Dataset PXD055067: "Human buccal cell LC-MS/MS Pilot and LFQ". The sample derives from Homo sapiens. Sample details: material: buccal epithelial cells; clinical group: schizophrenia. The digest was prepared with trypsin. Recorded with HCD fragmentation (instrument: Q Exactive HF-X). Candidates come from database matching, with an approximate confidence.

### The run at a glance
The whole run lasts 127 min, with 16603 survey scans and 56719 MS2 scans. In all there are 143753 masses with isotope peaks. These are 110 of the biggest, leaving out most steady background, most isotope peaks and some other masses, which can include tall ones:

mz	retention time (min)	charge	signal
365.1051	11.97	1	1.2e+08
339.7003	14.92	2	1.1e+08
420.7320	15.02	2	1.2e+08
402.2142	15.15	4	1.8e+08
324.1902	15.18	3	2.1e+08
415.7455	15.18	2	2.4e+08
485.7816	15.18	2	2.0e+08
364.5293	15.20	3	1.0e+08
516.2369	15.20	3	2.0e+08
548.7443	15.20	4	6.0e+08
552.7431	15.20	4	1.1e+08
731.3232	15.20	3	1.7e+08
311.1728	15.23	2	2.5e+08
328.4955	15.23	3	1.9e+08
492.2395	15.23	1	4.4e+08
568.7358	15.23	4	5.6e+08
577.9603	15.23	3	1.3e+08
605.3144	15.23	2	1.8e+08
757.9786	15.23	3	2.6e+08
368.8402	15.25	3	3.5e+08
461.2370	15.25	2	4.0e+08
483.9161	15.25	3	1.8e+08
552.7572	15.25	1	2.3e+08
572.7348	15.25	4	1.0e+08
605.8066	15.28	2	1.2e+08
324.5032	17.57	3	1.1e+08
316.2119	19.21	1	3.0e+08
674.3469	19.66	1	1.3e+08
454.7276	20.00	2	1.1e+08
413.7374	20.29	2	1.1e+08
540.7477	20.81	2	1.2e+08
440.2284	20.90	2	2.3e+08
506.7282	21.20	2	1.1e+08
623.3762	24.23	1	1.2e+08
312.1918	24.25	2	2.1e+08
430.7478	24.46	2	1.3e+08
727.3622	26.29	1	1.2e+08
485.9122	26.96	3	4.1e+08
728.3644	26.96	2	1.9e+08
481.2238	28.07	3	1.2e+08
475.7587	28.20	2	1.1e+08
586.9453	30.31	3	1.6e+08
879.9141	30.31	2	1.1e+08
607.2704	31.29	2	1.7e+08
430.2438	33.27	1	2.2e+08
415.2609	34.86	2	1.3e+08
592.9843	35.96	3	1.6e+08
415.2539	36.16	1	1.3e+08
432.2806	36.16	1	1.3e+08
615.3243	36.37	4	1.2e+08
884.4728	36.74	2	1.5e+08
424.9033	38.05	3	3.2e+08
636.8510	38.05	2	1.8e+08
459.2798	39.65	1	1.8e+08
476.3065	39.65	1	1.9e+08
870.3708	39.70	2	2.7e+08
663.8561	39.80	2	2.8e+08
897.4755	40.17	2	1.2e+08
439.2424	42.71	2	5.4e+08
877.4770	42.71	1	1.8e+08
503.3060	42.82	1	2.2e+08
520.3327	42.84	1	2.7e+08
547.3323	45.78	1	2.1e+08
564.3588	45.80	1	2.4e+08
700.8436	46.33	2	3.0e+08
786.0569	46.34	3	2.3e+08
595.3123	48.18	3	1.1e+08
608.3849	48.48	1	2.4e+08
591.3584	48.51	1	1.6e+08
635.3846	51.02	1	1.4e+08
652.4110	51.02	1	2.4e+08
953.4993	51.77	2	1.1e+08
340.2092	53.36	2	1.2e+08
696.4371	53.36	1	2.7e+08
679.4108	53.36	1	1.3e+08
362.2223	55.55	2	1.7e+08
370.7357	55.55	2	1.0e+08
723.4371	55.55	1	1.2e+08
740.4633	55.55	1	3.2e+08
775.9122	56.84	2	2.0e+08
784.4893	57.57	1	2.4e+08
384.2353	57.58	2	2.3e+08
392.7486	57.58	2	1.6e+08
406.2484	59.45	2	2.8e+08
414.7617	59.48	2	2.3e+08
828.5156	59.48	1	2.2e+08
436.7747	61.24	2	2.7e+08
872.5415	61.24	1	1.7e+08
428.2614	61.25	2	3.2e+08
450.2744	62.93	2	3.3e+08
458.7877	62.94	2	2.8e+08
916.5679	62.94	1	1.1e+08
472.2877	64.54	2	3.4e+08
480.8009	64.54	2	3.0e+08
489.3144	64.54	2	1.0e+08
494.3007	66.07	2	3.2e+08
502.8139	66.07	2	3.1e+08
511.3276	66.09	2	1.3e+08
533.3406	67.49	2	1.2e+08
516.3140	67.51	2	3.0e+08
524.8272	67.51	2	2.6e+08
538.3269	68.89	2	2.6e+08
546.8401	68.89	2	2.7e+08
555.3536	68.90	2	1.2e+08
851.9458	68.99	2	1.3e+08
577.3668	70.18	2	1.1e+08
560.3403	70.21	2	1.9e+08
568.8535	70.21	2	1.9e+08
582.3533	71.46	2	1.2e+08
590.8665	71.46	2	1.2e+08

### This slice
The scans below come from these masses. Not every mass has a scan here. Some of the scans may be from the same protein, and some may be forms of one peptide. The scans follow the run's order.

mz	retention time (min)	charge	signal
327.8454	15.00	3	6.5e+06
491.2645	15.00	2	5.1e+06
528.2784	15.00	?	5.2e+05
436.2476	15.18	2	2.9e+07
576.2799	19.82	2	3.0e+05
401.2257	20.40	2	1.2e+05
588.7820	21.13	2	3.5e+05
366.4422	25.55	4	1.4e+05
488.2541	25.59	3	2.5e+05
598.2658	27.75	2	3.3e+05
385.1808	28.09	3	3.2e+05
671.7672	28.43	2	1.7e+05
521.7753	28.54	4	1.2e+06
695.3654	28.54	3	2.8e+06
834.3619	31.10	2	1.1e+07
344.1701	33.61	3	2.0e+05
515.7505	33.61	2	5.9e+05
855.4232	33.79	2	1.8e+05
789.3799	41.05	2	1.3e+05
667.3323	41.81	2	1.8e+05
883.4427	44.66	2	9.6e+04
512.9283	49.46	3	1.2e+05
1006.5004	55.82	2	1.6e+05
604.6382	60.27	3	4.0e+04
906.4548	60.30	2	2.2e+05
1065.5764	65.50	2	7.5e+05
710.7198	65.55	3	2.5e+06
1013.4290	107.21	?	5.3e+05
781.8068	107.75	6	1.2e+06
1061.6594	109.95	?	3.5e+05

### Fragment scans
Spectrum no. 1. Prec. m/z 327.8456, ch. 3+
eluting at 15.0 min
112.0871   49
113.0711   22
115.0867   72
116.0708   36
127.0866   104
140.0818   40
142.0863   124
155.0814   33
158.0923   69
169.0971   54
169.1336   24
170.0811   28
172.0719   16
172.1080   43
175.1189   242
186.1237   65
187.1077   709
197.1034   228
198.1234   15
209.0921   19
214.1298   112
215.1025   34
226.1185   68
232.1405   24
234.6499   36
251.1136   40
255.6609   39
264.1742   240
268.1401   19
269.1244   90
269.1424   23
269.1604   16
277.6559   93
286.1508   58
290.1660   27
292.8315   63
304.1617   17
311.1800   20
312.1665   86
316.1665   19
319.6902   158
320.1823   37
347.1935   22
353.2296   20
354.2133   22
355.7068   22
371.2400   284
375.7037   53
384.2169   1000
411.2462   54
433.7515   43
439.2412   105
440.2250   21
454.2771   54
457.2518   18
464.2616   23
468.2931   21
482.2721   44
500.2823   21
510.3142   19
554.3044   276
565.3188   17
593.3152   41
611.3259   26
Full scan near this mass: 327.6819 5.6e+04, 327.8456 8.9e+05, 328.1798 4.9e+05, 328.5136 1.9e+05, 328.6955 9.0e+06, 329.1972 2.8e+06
Assignments: 175.1189 y1, 232.1405 y2, 457.2518 y4, 554.3044 y5, 277.6559 y5^2+, 355.7068 y6^2+, 384.2169 y7^2+, 433.7515 y8^2+, 215.1025 b2, 158.0923 y1-NH3, 214.1298 y2-H2O, 311.1800 y3-H2O, 312.1665 y3-NH3, 439.2412 y4-H2O, 440.2250 y4-NH3, 269.1424 y5-NH3^2+, 347.1935 y6-NH3^2+, 187.1077 a2, 127.0866 PG-CO internal, 155.0814 PG internal, 198.1234 PQ-CO internal, 226.1185 PQ internal, 112.0871 imm. R-NH3
Proposed sequence: DVGRPQPGR, near certain, 99%
Protein: Transgelin-2 (TAGLN2, P37802)

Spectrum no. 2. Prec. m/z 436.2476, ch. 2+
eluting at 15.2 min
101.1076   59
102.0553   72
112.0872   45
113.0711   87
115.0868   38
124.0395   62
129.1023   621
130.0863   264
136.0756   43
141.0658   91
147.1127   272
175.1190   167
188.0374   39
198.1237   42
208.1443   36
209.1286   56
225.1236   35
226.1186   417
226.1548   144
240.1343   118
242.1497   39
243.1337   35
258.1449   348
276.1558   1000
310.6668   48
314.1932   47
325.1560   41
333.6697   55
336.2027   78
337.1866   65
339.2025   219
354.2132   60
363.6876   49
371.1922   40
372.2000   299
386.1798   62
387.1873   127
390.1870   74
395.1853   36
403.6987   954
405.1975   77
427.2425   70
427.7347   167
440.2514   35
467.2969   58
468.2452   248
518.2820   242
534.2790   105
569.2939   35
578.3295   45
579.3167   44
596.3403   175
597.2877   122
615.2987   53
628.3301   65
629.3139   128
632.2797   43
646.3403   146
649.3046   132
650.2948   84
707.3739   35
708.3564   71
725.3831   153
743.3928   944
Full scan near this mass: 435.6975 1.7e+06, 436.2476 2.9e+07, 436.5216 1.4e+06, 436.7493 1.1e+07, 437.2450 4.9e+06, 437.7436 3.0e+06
Assignments: 147.1127 y1, 276.1558 y2, 405.1975 y3, 518.2820 y4, 743.3928 y6, 372.2000 y6^2+, 354.2132 b3, 467.2969 b4, 596.3403 b5, 725.3831 b6, 129.1023 y1-H2O, 130.0863 y1-NH3, 258.1449 y2-H2O, 387.1873 y3-H2O, 363.6876 y6-NH3^2+, 240.1343 b2-NH3, 336.2027 b3-H2O, 337.1866 b3-NH3, 578.3295 b5-H2O, 579.3167 b5-NH3, 707.3739 b6-H2O, 708.3564 b6-NH3, 101.1076 a1, 427.2425 prec-H2O^2+, 427.7347 prec-NH3^2+, 198.1237 QP-CO internal, 225.1236 LE-H2O internal, 226.1186 QP internal, 243.1337 LE internal, 339.2025 QPL internal, 468.2452 QPLE internal, 102.0553 imm. E
Proposed sequence: KQPLEEK, likely, 70%

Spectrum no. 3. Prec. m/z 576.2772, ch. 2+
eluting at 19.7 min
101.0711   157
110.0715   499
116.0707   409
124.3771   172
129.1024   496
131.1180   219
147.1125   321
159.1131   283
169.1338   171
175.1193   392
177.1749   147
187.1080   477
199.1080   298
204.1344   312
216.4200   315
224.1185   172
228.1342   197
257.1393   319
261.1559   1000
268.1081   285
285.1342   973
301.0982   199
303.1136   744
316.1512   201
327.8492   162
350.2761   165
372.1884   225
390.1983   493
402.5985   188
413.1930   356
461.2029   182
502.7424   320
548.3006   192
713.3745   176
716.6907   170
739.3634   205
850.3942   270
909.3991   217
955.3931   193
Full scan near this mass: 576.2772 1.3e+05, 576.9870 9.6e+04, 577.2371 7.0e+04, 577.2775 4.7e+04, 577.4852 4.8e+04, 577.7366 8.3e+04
Assignments: 147.1125 y1, 204.1344 y2, 261.1559 y3, 390.1983 y4, 739.3634 y7, 502.7424 y9^2+, 285.1342 b2, 413.1930 b3, 129.1024 y1-H2O, 187.1080 y2-NH3, 372.1884 y4-H2O, 850.3942 y8-NH3, 257.1393 a2, 316.1512 SVE internal, 101.0711 imm. Q, 110.0715 imm. H
Proposed sequence: FHQYSVEGGK, near certain, 99%
Protein: Protein S100-A14 (S100A14, Q9HCY8)

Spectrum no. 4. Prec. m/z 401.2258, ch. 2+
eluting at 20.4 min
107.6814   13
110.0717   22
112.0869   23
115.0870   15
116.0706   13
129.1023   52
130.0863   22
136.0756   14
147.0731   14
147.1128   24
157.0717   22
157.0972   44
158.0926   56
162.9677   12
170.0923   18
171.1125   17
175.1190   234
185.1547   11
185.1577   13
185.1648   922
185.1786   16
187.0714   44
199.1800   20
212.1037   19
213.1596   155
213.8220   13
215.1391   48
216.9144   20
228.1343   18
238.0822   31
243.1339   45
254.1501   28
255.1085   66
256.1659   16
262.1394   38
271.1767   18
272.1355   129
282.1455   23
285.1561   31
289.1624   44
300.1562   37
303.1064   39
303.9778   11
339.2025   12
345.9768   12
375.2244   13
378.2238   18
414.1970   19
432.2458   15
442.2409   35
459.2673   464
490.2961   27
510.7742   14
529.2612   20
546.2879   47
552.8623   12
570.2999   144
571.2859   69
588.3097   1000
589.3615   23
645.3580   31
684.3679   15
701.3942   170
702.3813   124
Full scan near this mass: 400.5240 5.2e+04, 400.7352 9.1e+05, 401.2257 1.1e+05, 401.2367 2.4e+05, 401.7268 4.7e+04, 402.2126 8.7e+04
Assignments: 147.1128 y1, 262.1394 y2, 375.2244 y3, 432.2458 y4, 546.2879 y5, 645.3580 y6, 702.3813 y7, 157.0972 b2, 256.1659 b3, 130.0863 y1-NH3, 529.2612 y5-NH3, 684.3679 y7-H2O, 129.1023 a2
Proposed sequence: VGVNGLDK, very likely, 90%
Protein: Osteoclast-stimulating factor 1 (OSTF1, Q92882)

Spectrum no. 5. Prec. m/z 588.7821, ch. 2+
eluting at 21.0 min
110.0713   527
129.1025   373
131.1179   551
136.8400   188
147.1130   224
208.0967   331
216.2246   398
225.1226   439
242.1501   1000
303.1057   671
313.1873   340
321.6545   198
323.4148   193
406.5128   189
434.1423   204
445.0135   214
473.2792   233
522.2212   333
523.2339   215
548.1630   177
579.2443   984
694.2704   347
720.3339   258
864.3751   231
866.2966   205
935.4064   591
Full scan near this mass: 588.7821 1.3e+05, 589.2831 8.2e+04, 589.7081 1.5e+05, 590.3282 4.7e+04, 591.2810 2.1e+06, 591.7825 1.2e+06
Assignments: 147.1130 y1, 522.2212 y4, 579.2443 y5, 694.2704 y6, 864.3751 y8, 935.4064 y9, 242.1501 b2, 313.1873 b3, 129.1025 y1-H2O, 523.2339 y10-H2O^2+, 225.1226 b2-NH3
Proposed sequence: LQAAVDGPM[+31.9898]DK, very likely, 85%
Protein: B-cell receptor-associated protein 31 (BCAP31, P51572)

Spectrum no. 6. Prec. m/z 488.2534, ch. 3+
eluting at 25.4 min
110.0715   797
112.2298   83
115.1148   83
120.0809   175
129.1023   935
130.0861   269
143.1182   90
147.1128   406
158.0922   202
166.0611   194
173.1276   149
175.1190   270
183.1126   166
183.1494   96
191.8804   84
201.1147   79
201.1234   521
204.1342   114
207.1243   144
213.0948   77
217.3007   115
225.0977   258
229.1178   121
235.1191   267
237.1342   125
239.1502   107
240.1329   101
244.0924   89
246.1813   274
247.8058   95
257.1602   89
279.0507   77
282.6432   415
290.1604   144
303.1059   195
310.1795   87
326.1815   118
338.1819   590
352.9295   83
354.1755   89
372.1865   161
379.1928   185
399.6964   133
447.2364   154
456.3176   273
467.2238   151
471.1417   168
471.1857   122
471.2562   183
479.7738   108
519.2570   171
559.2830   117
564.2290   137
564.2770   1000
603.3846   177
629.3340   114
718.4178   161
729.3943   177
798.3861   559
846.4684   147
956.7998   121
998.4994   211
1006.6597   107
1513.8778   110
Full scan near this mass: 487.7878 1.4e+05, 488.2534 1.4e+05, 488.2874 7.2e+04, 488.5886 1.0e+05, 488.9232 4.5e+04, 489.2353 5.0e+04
Assignments: 175.1190 y1, 338.1819 y2, 467.2238 y3, 564.2770 y4, 282.6432 y4^2+, 798.3861 y6, 399.6964 y6^2+, 998.4994 y8, 379.1928 y9^3+, 229.1178 b2, 158.0922 y1-NH3, 559.2830 y9-H2O^2+, 310.1795 b3-H2O, 447.2364 b4-H2O, 201.1234 a2, 207.1243 PH-CO internal, 225.0977 HS internal, 235.1191 PH internal, 237.1342 VH internal, 110.0715 imm. H
Proposed sequence: EVVHSIPHPEYR, near certain, 99%
Protein: Kallikrein-13 (KLK13, Q9UKR3)
Further peaks fit a co-eluting peptide: KQDFPLVK (2+), giving 147.1128 y1, 246.1813 y2, 257.1602 b2, 372.1865 b3, 456.3176 y4, 519.2570 b4, 603.3846 y5, 729.3943 b6, 846.4684 y7

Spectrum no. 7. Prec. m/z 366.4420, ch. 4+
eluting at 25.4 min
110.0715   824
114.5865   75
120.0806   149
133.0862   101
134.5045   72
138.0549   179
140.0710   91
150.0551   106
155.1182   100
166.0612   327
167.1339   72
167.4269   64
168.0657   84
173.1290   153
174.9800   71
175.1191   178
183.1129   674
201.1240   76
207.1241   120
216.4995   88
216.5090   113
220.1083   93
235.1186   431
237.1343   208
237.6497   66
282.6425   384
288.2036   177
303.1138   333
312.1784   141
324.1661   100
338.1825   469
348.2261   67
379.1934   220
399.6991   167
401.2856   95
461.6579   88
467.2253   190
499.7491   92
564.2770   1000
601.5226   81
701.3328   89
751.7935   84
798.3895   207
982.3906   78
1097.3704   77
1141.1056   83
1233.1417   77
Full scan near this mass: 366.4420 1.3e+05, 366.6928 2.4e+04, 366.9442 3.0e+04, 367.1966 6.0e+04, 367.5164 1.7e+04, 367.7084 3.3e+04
Same neutral mass as scan 6, at another charge and at about the same time. The peaks in common include that scan's y1, y2, y3, y4, y4^2+, y6, y6^2+ and y9^3+.
Assignments: 175.1191 y1, 338.1825 y2, 467.2253 y3, 564.2770 y4, 282.6425 y4^2+, 701.3328 y5, 798.3895 y6, 399.6991 y6^2+, 379.1934 y9^3+, 201.1240 a2, 207.1241 PH-CO internal, 235.1186 PH internal, 237.1343 VH internal, 324.1661 VHS internal, 110.0715 imm. H
Proposed sequence: EVVHSIPHPEYR, near certain, 99%
Protein: Kallikrein-13 (KLK13, Q9UKR3)

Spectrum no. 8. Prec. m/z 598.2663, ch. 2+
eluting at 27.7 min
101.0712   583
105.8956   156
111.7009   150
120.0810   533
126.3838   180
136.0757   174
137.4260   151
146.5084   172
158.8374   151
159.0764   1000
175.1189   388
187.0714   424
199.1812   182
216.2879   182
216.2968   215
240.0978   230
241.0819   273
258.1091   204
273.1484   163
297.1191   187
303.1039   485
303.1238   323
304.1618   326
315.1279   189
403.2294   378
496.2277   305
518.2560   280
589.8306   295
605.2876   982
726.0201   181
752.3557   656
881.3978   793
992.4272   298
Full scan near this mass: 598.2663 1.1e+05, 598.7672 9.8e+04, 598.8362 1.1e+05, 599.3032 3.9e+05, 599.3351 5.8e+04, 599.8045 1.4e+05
Assignments: 175.1189 y1, 304.1618 y2, 403.2294 y3, 518.2560 y4, 605.2876 y5, 752.3557 y6, 881.3978 y7, 187.0714 b2, 315.1279 b3, 992.4272 y8-NH3, 496.2277 y8-H2O^2+, 297.1191 b3-H2O, 159.0764 a2, 240.0978 QE-H2O internal, 258.1091 QE internal, 101.0712 imm. Q, 120.0810 imm. F
Proposed sequence: DAQEFSDVER, near certain, 99%
Protein: Protein S100-A14 (S100A14, Q9HCY8)

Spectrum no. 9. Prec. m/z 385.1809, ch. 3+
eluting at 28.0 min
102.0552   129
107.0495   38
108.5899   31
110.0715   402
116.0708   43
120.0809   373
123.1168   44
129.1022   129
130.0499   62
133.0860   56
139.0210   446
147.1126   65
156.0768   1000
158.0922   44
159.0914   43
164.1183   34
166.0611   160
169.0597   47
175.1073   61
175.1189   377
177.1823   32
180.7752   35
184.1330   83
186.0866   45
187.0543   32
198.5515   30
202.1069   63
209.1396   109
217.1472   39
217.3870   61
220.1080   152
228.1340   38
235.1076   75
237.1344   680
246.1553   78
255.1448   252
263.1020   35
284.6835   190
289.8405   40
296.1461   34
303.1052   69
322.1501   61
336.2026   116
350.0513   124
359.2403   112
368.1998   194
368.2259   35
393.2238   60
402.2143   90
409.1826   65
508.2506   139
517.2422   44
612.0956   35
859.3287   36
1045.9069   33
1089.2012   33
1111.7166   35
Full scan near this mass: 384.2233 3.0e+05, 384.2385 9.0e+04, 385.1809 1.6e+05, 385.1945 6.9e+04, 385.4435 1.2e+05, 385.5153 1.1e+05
Assignments: 156.0768 y1, 255.1448 y2, 402.2143 y3, 517.2422 y4, 237.1344 b2, 336.2026 b3, 393.2238 b4, 508.2506 b5, 209.1396 a2, 235.1076 DF-CO internal, 263.1020 DF internal, 409.1826 HVGD internal, 102.0552 imm. E, 110.0715 imm. H, 120.0809 imm. F
Proposed sequence: VHVGDEDFVH, near certain, 99%
Protein: Cystatin-B (CSTB, P04080)

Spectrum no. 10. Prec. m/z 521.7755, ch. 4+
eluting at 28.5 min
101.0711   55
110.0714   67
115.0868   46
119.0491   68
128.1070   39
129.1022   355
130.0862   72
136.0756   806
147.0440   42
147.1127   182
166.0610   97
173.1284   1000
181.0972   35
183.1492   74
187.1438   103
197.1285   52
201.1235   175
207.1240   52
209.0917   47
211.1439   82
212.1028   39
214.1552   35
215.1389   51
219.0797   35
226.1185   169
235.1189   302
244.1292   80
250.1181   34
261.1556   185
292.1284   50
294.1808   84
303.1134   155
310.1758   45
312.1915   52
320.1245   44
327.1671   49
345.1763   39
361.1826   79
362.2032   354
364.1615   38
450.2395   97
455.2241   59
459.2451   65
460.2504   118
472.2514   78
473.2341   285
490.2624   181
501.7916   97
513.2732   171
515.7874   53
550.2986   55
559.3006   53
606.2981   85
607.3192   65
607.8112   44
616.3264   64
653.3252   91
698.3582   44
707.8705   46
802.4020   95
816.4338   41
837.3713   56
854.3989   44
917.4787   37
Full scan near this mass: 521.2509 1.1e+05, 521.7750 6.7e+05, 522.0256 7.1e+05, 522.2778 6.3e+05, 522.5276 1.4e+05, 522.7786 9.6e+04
Assignments: 147.1127 y1, 261.1556 y2, 362.2032 y3, 490.2624 y4, 653.3252 y5, 327.1671 y5^2+, 854.3989 y7, 201.1235 b2, 559.3006 b10^2+, 129.1022 y1-H2O, 130.0862 y1-NH3, 244.1292 y2-NH3, 345.1763 y3-NH3, 472.2514 y4-H2O, 473.2341 y4-NH3, 837.3713 y7-NH3, 550.2986 b10-H2O^2+, 707.8705 b13-NH3^2+, 173.1284 a2, 183.1492 LP-CO internal, 187.1438 LT-CO internal, 197.1285 LT-H2O internal, 207.1240 PH-CO internal, 211.1439 LP internal, 215.1389 LT internal, 235.1189 PH internal, 292.1284 YQ internal, 294.1808 PLT-H2O internal, 312.1915 PLT internal, 364.1615 PHE internal, 606.2981 PHENK internal, 101.0711 imm. Q, 110.0714 imm. H, 136.0756 imm. Y
Proposed sequence: SLPHENKPLTLSNYQTNK, very likely, 90%
Protein: Cystatin-B (CSTB, P04080)

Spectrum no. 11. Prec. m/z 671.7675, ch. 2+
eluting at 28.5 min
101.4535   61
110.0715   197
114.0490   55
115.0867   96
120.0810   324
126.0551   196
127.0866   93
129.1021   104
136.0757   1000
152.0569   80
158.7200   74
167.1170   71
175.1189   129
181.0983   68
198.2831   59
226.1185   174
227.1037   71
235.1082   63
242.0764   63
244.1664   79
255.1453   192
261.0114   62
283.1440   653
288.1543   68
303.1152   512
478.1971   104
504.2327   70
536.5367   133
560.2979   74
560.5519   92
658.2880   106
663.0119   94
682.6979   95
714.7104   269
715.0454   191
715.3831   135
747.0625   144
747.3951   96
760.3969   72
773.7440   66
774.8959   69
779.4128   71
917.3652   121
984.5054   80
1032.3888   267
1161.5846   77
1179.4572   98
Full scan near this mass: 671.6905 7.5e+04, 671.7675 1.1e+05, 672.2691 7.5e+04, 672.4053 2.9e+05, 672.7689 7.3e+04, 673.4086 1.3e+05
Assignments: 658.2880 y5, 917.3652 y8, 1032.3888 y9, 1179.4572 y10, 129.1021 y1-H2O, 478.1971 y4-NH3, 283.1440 a2, 120.0810 imm. F, 136.0757 imm. Y
Proposed sequence: YFDSGDYNM[+31.9898]AK, toss-up, 40%
Protein: Alpha-endosulfine (ENSA, O43768) (or a close relative), if the peptide is right

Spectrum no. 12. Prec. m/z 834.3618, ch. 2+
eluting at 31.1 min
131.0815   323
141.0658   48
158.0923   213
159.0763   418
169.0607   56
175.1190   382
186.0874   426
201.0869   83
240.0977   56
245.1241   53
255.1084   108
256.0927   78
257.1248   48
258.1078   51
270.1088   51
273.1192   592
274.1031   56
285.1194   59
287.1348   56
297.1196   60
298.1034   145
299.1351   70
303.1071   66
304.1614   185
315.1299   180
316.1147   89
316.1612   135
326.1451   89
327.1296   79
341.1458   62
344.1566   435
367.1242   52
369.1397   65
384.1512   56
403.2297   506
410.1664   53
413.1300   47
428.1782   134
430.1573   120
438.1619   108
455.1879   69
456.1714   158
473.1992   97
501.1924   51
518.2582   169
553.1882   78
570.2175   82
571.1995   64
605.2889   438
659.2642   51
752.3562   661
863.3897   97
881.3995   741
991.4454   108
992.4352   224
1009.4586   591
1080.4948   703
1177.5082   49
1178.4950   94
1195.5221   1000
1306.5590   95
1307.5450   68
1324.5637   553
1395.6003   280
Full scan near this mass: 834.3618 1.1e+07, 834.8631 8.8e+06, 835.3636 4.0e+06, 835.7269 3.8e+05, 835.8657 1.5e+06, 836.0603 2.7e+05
Compared with scan 8, this peptide measures about 472.19 Da heavier. Recurring here: scan 8's y1, y2, y3, y4, y5, y6 and y7. Moved by the same mass: scan 8's b2 to 659.2642 (b7 here).
Assignments: 175.1190 y1, 304.1614 y2, 403.2297 y3, 518.2582 y4, 605.2889 y5, 752.3562 y6, 881.3995 y7, 1009.4586 y8, 1080.4948 y9, 1195.5221 y10, 1324.5637 y11, 1395.6003 y12, 159.0763 b2, 273.1192 b3, 344.1566 b4, 473.1992 b5, 659.2642 b7, 158.0923 y1-NH3, 287.1348 y2-NH3, 863.3897 y7-H2O, 991.4454 y8-H2O, 992.4352 y8-NH3, 1177.5082 y10-H2O, 1178.4950 y10-NH3, 1306.5590 y11-H2O, 1307.5450 y11-NH3, 141.0658 b2-H2O, 255.1084 b3-H2O, 256.0927 b3-NH3, 326.1451 b4-H2O, 327.1296 b4-NH3, 455.1879 b5-H2O, 456.1714 b5-NH3, 570.2175 b6-H2O, 571.1995 b6-NH3, 131.0815 a2, 245.1241 a3, 316.1612 a4, 186.0874 AN internal, 201.0869 AE internal, 240.0977 QE-H2O internal, 257.1248 ANA internal, 258.1078 QE internal, 297.1196 NAE-H2O internal, 298.1034 AED-H2O internal, 315.1299 NAE internal, 316.1147 AED internal, 430.1573 NAED internal
Proposed sequence: SANAEDAQEFSDVER, near certain, 99%
Protein: Protein S100-A14 (S100A14, Q9HCY8)

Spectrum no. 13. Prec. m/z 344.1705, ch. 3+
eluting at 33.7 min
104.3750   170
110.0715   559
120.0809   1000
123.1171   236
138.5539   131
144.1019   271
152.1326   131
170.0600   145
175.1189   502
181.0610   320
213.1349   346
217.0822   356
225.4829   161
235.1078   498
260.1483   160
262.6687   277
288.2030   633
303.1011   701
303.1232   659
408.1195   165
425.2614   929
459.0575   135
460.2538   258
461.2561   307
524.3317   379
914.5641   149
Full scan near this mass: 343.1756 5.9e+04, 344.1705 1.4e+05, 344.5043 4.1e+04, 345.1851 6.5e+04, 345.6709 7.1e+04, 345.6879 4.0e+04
Assignments: 175.1189 y1, 288.2030 y2, 425.2614 y3, 213.1349 y3^2+, 524.3317 y4, 262.6687 y4^2+, 217.0822 a2, 110.0715 imm. H, 120.0809 imm. F
Proposed sequence: DEDFVHLR, near certain, 98%
Protein: Cystatin-B (CSTB, P04080)

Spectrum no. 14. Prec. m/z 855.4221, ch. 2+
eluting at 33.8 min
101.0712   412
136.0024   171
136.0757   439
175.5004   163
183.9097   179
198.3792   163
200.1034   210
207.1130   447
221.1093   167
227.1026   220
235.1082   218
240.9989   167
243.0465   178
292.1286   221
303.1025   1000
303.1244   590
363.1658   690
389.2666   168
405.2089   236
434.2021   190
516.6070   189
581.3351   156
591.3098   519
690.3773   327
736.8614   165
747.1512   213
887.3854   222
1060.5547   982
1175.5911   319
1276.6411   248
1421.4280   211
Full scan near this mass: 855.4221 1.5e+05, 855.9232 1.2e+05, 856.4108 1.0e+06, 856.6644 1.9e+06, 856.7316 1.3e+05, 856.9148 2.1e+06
Assignments: 405.2089 y5, 591.3098 y7, 690.3773 y8, 1060.5547 y12, 1175.5911 y13, 1276.6411 y14, 235.1082 b2, 363.1658 b3, 434.2021 b4, 207.1130 a2, 200.1034 QA internal, 292.1286 YQ internal, 101.0712 imm. Q, 136.0757 imm. Y
Proposed sequence: AYQATDPSSVVSVGGGSK, very likely, 90%
Protein: Isoform 2 of V-set and immunoglobulin domain-containing protein 10-like (VSIG10L, Q86VR7-2)

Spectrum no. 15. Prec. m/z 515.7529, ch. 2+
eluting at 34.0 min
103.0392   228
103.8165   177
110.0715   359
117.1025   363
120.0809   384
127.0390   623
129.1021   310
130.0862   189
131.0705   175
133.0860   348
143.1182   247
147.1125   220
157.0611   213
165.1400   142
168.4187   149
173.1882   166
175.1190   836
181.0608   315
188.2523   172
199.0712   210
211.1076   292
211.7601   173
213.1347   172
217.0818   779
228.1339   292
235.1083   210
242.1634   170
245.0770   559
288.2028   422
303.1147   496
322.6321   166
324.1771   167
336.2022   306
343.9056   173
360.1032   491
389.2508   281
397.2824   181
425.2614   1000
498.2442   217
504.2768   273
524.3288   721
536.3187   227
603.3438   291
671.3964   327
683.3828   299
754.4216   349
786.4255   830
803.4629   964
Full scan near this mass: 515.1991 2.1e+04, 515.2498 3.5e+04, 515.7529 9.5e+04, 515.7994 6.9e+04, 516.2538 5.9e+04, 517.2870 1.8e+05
Same neutral mass as scan 13, in a different charge state and at about the same time. Shared peaks include that scan's y1, y2, y3 and y4.
Assignments: 175.1190 y1, 288.2028 y2, 425.2614 y3, 524.3288 y4, 671.3964 y5, 336.2022 y5^2+, 786.4255 y6, 245.0770 b2, 360.1032 b3, 217.0818 a2, 110.0715 imm. H, 120.0809 imm. F
Proposed sequence: DEDFVHLR, near certain, 99%
Protein: Cystatin-B (CSTB, P04080)

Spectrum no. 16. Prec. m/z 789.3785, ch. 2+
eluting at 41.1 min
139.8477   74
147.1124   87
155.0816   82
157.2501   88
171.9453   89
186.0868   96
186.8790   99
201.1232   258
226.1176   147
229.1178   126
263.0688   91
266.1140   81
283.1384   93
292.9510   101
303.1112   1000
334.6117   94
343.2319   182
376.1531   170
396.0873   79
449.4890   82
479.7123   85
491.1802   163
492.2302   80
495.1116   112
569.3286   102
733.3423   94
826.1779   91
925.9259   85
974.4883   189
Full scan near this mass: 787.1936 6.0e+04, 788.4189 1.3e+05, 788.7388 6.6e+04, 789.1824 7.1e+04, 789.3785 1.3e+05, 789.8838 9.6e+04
Assignments: 147.1124 y1, 343.2319 y3, 569.3286 y5, 974.4883 y8, 229.1178 b2, 376.1531 b3, 491.1802 b4, 201.1232 a2
Proposed sequence: DIM[+15.9949]DLYNQPEPVK, near certain, 99%
Protein: Interleukin-36 alpha (IL36A, Q9UHA7)

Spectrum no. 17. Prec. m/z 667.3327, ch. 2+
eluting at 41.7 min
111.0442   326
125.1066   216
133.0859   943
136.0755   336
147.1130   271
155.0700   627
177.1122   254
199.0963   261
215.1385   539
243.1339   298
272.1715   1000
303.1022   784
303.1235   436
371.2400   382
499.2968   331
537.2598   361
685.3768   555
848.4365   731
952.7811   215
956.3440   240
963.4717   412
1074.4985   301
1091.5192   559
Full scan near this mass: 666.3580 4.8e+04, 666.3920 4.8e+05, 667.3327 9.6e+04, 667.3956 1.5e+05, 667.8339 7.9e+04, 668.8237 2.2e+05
Assignments: 272.1715 y2, 371.2400 y3, 499.2968 y4, 685.3768 y5, 848.4365 y6, 963.4717 y7, 1091.5192 y8, 243.1339 b2, 1074.4985 y8-NH3, 537.2598 y8-H2O^2+, 215.1385 a2, 136.0755 imm. Y
Proposed sequence: IEQDYWQVPR, near certain, 99%
Protein: Guanylate-binding protein 6 (GBP6, Q6ZN66)

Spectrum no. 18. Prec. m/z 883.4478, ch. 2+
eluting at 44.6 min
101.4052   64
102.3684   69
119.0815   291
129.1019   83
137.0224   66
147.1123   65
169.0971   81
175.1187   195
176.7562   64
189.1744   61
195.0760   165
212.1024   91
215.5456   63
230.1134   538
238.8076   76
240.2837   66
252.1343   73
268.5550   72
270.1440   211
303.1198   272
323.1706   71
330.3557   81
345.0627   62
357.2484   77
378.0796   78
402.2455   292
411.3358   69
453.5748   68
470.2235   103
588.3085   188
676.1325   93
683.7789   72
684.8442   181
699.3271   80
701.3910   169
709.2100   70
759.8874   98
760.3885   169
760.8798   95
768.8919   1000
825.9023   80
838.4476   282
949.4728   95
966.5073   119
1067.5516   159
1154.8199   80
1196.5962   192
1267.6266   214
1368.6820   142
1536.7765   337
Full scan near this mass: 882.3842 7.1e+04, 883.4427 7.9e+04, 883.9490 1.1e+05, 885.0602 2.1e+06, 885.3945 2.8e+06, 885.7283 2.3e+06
Assignments: 175.1187 y1, 402.2455 y3, 588.3085 y5, 701.3910 y6, 838.4476 y7, 966.5073 y8, 1067.5516 y9, 1196.5962 y10, 1267.6266 y11, 1368.6820 y12, 684.8442 y12^2+, 1536.7765 y14, 768.8919 y14^2+, 230.1134 b2, 699.3271 b7, 949.4728 y8-NH3, 759.8874 y14-H2O^2+, 212.1024 b2-H2O, 169.0971 PA internal, 252.1343 PAT-H2O internal, 270.1440 PAT internal, 470.2235 PATAE internal, 760.3885 y14-H2O^2+ M+1
Proposed sequence: TQPATAETQHIADQVR, near certain, 99%
Protein: Cystatin-B (CSTB, P04080)

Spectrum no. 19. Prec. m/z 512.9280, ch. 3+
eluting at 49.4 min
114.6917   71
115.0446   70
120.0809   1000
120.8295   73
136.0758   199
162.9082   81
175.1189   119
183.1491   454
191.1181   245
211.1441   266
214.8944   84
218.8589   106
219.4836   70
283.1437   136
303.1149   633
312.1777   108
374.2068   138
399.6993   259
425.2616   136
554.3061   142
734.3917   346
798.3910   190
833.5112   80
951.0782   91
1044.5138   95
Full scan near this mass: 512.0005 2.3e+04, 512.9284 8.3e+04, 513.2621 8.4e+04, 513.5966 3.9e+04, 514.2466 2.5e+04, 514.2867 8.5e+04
Assignments: 175.1189 y1, 312.1777 y2, 425.2616 y3, 554.3061 y4, 798.3910 y6, 399.6993 y6^2+, 734.3917 y6-CH4SO, 191.1181 a2, 183.1491 PL-CO internal, 211.1441 PL internal, 374.2068 PLY internal, 120.0809 imm. F, 136.0758 imm. Y
Proposed sequence: FAPLYFPM[+15.9949]ELHR, very likely, 90%
Protein: Heme oxygenase 2 (HMOX2, P30519)

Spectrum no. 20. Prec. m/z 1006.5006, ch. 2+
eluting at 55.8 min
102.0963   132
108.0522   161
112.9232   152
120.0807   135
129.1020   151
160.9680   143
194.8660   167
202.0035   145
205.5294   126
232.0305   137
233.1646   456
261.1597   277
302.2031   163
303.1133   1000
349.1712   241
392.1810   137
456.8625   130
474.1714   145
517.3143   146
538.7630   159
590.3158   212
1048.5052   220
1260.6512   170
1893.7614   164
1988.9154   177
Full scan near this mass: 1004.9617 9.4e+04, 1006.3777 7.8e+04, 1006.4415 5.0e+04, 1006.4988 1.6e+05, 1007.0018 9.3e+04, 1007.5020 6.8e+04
Assignments: 349.1712 y3, 590.3158 y5, 1048.5052 y9, 1260.6512 y11, 261.1597 b2, 129.1020 y1-H2O, 233.1646 a2, 120.0807 imm. F
Proposed sequence: FLESQM[+15.9949]VIEESILQSDK, very likely, 90%
Protein: Guanylate-binding protein 6 (GBP6, Q6ZN66)

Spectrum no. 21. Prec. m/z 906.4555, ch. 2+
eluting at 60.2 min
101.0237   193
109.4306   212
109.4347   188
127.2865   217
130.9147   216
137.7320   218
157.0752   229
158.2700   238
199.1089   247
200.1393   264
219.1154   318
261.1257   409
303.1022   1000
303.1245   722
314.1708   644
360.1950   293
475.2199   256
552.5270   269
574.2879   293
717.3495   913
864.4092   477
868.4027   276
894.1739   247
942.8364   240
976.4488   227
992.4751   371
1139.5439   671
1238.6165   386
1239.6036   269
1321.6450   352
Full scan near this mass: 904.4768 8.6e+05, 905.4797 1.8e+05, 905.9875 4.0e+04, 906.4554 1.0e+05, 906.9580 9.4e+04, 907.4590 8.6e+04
Assignments: 717.3495 y6, 864.4092 y7, 992.4751 y8, 1139.5439 y9, 1238.6165 y10, 314.1708 b3, 574.2879 b5, 1321.6450 y11-CH4SO, 360.1950 VIM[+15.9949] internal, 475.2199 DVIM[+15.9949] internal
Proposed sequence: VDVIM[+15.9949]VFQFPSTEQR, very likely, 90%
Protein: Transmembrane protease serine 11A (TMPRSS11A, Q6ZMR5)

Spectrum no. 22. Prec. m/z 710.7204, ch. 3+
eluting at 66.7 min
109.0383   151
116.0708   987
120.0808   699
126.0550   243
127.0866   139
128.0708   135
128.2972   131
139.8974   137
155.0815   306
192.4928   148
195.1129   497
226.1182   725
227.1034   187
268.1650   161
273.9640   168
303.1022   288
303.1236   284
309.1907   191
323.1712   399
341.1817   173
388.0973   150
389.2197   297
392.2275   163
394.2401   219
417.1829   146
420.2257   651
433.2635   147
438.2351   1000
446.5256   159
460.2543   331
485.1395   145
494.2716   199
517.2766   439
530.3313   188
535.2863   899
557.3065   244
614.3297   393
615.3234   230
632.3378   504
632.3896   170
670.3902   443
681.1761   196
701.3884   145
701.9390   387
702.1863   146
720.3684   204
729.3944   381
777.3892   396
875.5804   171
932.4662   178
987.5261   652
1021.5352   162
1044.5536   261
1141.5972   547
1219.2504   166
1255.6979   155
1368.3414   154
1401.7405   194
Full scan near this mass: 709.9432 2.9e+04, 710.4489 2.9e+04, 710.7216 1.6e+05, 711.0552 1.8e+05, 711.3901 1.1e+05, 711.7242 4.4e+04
Assignments: 116.0708 y1, 341.1817 y3, 438.2351 y4, 535.2863 y5, 632.3378 y6, 729.3944 y7, 670.3902 b7, 987.5261 b10, 1141.5972 b12, 1401.7405 b14, 226.1182 y2-H2O, 227.1034 y2-NH3, 323.1712 y3-H2O, 420.2257 y4-H2O, 615.3234 y6-NH3, 268.1650 PGI internal, 389.2197 PPPP internal, 460.2543 PPPPA internal, 517.2766 PPPPQ internal, 557.3065 PPPPPA internal, 614.3297 PPPPPQ internal, 120.0808 imm. F
Proposed sequence: IPPPPPAPYGPGIFPPPPPQP, very likely, 90%
Protein: Submaxillary gland androgen-regulated protein 3B (SMR3B, P02814)

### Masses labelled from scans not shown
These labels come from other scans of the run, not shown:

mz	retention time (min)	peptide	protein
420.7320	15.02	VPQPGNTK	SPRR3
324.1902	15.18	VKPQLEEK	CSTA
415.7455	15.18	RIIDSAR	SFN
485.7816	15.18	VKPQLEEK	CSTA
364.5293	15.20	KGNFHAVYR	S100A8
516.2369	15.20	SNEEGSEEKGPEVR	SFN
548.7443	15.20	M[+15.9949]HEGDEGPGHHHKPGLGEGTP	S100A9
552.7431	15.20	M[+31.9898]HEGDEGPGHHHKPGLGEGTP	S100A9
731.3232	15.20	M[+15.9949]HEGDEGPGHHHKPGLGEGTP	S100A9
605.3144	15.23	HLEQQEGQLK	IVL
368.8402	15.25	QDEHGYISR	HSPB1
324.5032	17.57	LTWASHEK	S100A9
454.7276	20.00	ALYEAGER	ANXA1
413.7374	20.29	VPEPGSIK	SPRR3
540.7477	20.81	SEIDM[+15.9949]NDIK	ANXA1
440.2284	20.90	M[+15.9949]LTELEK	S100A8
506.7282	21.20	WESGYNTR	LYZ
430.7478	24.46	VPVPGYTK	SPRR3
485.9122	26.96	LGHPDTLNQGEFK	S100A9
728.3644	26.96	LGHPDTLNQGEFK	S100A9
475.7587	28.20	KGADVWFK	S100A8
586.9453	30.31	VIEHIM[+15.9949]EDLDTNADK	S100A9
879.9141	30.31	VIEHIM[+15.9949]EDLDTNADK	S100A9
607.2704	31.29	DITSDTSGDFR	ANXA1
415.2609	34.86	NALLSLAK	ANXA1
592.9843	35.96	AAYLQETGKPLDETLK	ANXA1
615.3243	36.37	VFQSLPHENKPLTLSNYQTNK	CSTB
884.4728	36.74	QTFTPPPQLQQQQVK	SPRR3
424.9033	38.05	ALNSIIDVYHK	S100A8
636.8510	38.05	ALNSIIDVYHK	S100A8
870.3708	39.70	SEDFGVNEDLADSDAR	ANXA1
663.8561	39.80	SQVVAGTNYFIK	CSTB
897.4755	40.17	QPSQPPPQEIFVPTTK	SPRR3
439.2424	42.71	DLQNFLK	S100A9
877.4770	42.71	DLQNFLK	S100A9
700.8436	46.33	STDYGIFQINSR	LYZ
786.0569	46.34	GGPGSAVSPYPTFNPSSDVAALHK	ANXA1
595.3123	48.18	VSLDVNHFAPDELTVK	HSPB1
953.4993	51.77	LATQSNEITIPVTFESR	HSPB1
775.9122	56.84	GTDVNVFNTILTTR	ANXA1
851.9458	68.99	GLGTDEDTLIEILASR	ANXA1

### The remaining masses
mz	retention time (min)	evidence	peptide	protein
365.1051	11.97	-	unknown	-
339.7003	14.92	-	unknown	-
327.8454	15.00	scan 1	DVGRPQPGR	TAGLN2
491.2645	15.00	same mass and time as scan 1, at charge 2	DVGRPQPGR	TAGLN2
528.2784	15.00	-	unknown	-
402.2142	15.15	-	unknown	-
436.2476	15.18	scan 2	KQPLEEK (uncertain)	-
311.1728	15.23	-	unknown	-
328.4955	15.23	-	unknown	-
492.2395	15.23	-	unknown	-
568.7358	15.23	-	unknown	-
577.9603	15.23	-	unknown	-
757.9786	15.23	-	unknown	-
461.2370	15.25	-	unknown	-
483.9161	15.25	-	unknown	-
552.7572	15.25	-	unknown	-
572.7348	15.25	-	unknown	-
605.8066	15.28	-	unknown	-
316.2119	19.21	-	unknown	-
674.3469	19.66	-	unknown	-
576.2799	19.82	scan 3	FHQYSVEGGK	S100A14
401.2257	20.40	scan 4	VGVNGLDK	OSTF1
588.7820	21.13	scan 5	LQAAVDGPM[+31.9898]DK	BCAP31
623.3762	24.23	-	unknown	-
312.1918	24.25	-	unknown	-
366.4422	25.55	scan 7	EVVHSIPHPEYR	KLK13
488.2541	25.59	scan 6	EVVHSIPHPEYR	KLK13
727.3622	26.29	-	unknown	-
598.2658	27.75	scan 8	DAQEFSDVER	S100A14
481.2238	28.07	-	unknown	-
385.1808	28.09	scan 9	VHVGDEDFVH	CSTB
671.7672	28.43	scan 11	YFDSGDYNM[+31.9898]AK (only a guess)	ENSA (or a close relative), if the peptide is right
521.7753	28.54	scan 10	SLPHENKPLTLSNYQTNK	CSTB
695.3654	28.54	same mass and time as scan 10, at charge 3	SLPHENKPLTLSNYQTNK	CSTB
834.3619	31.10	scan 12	SANAEDAQEFSDVER	S100A14
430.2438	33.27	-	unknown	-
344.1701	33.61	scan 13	DEDFVHLR	CSTB
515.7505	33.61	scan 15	DEDFVHLR	CSTB
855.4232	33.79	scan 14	AYQATDPSSVVSVGGGSK	VSIG10L
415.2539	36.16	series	likely an ethoxylated polymer, one of a series 44.026 Da apart in neutral mass	-
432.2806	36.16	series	likely an ethoxylated polymer, one of a series 44.026 Da apart in neutral mass	-
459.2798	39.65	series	likely an ethoxylated polymer, one of a series 44.026 Da apart in neutral mass	-
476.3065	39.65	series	likely an ethoxylated polymer, one of a series 44.026 Da apart in neutral mass	-
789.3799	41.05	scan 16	DIM[+15.9949]DLYNQPEPVK	IL36A
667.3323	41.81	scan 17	IEQDYWQVPR	GBP6
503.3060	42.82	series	likely an ethoxylated polymer, one of a series 44.026 Da apart in neutral mass	-
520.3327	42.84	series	likely an ethoxylated polymer, one of a series 44.026 Da apart in neutral mass	-
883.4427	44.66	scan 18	TQPATAETQHIADQVR	CSTB
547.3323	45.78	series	likely an ethoxylated polymer, one of a series 44.026 Da apart in neutral mass	-
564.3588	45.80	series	likely an ethoxylated polymer, one of a series 44.026 Da apart in neutral mass	-
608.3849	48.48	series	likely an ethoxylated polymer, one of a series 44.026 Da apart in neutral mass	-
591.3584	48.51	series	likely an ethoxylated polymer, one of a series 44.026 Da apart in neutral mass	-
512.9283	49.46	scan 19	FAPLYFPM[+15.9949]ELHR	HMOX2
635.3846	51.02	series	likely an ethoxylated polymer, one of a series 44.026 Da apart in neutral mass	-
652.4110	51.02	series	likely an ethoxylated polymer, one of a series 44.026 Da apart in neutral mass	-
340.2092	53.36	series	likely an ethoxylated polymer, one of a series 44.026 Da apart in neutral mass	-
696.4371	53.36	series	likely an ethoxylated polymer, one of a series 44.026 Da apart in neutral mass	-
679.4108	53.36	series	likely an ethoxylated polymer, one of a series 44.026 Da apart in neutral mass	-
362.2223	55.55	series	likely an ethoxylated polymer, one of a series 44.026 Da apart in neutral mass	-
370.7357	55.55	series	likely an ethoxylated polymer, one of a series 44.026 Da apart in neutral mass	-
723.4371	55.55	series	likely an ethoxylated polymer, one of a series 44.026 Da apart in neutral mass	-
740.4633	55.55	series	likely an ethoxylated polymer, one of a series 44.026 Da apart in neutral mass	-
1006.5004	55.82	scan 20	FLESQM[+15.9949]VIEESILQSDK	GBP6
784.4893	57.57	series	likely an ethoxylated polymer, one of a series 44.026 Da apart in neutral mass	-
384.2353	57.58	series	likely an ethoxylated polymer, one of a series 44.026 Da apart in neutral mass	-
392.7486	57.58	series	likely an ethoxylated polymer, one of a series 44.026 Da apart in neutral mass	-
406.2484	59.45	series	likely an ethoxylated polymer, one of a series 44.026 Da apart in neutral mass	-
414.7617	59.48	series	likely an ethoxylated polymer, one of a series 44.026 Da apart in neutral mass	-
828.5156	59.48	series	likely an ethoxylated polymer, one of a series 44.026 Da apart in neutral mass	-
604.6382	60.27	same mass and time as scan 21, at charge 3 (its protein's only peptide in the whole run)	VDVIM[+15.9949]VFQFPSTEQR	TMPRSS11A (rests on one peptide)
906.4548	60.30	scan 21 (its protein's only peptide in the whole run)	VDVIM[+15.9949]VFQFPSTEQR	TMPRSS11A (rests on one peptide)
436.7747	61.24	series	likely an ethoxylated polymer, one of a series 44.026 Da apart in neutral mass	-
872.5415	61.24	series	likely an ethoxylated polymer, one of a series 44.026 Da apart in neutral mass	-
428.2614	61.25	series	likely an ethoxylated polymer, one of a series 44.026 Da apart in neutral mass	-
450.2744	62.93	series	likely an ethoxylated polymer, one of a series 44.026 Da apart in neutral mass	-
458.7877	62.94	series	likely an ethoxylated polymer, one of a series 44.026 Da apart in neutral mass	-
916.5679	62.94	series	likely an ethoxylated polymer, one of a series 44.026 Da apart in neutral mass	-
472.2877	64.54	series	likely an ethoxylated polymer, one of a series 44.026 Da apart in neutral mass	-
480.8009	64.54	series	likely an ethoxylated polymer, one of a series 44.026 Da apart in neutral mass	-
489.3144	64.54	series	likely an ethoxylated polymer, one of a series 44.026 Da apart in neutral mass	-
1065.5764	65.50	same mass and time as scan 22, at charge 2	IPPPPPAPYGPGIFPPPPPQP	SMR3B
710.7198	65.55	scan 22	IPPPPPAPYGPGIFPPPPPQP	SMR3B
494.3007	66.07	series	likely an ethoxylated polymer, one of a series 44.026 Da apart in neutral mass	-
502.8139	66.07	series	likely an ethoxylated polymer, one of a series 44.026 Da apart in neutral mass	-
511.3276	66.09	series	likely an ethoxylated polymer, one of a series 44.026 Da apart in neutral mass	-
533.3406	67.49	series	likely an ethoxylated polymer, one of a series 44.026 Da apart in neutral mass	-
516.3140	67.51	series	likely an ethoxylated polymer, one of a series 44.026 Da apart in neutral mass	-
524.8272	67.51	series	likely an ethoxylated polymer, one of a series 44.026 Da apart in neutral mass	-
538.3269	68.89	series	likely an ethoxylated polymer, one of a series 44.026 Da apart in neutral mass	-
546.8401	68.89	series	likely an ethoxylated polymer, one of a series 44.026 Da apart in neutral mass	-
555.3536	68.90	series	likely an ethoxylated polymer, one of a series 44.026 Da apart in neutral mass	-
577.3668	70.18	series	likely an ethoxylated polymer, one of a series 44.026 Da apart in neutral mass	-
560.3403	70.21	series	likely an ethoxylated polymer, one of a series 44.026 Da apart in neutral mass	-
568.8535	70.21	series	likely an ethoxylated polymer, one of a series 44.026 Da apart in neutral mass	-
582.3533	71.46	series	likely an ethoxylated polymer, one of a series 44.026 Da apart in neutral mass	-
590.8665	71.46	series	likely an ethoxylated polymer, one of a series 44.026 Da apart in neutral mass	-
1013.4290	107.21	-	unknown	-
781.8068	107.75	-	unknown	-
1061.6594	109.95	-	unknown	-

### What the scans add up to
- Scans 3, 8 and 12: 3 peptides of Protein S100-A14 (S100A14, Q9HCY8). These scans cover residues 6-20 and 29-38 of its 104 residues.
- Scans 9, 10, 13, 15 and 18: 4 peptides of Cystatin-B (CSTB, P04080). These scans cover residues 9-24, 57-68 and 72-89 of its 98 residues.
- Scans 17 and 20: 2 peptides of Guanylate-binding protein 6 (GBP6, Q6ZN66). These scans cover residues 442-451 and 463-479 of its 633 residues.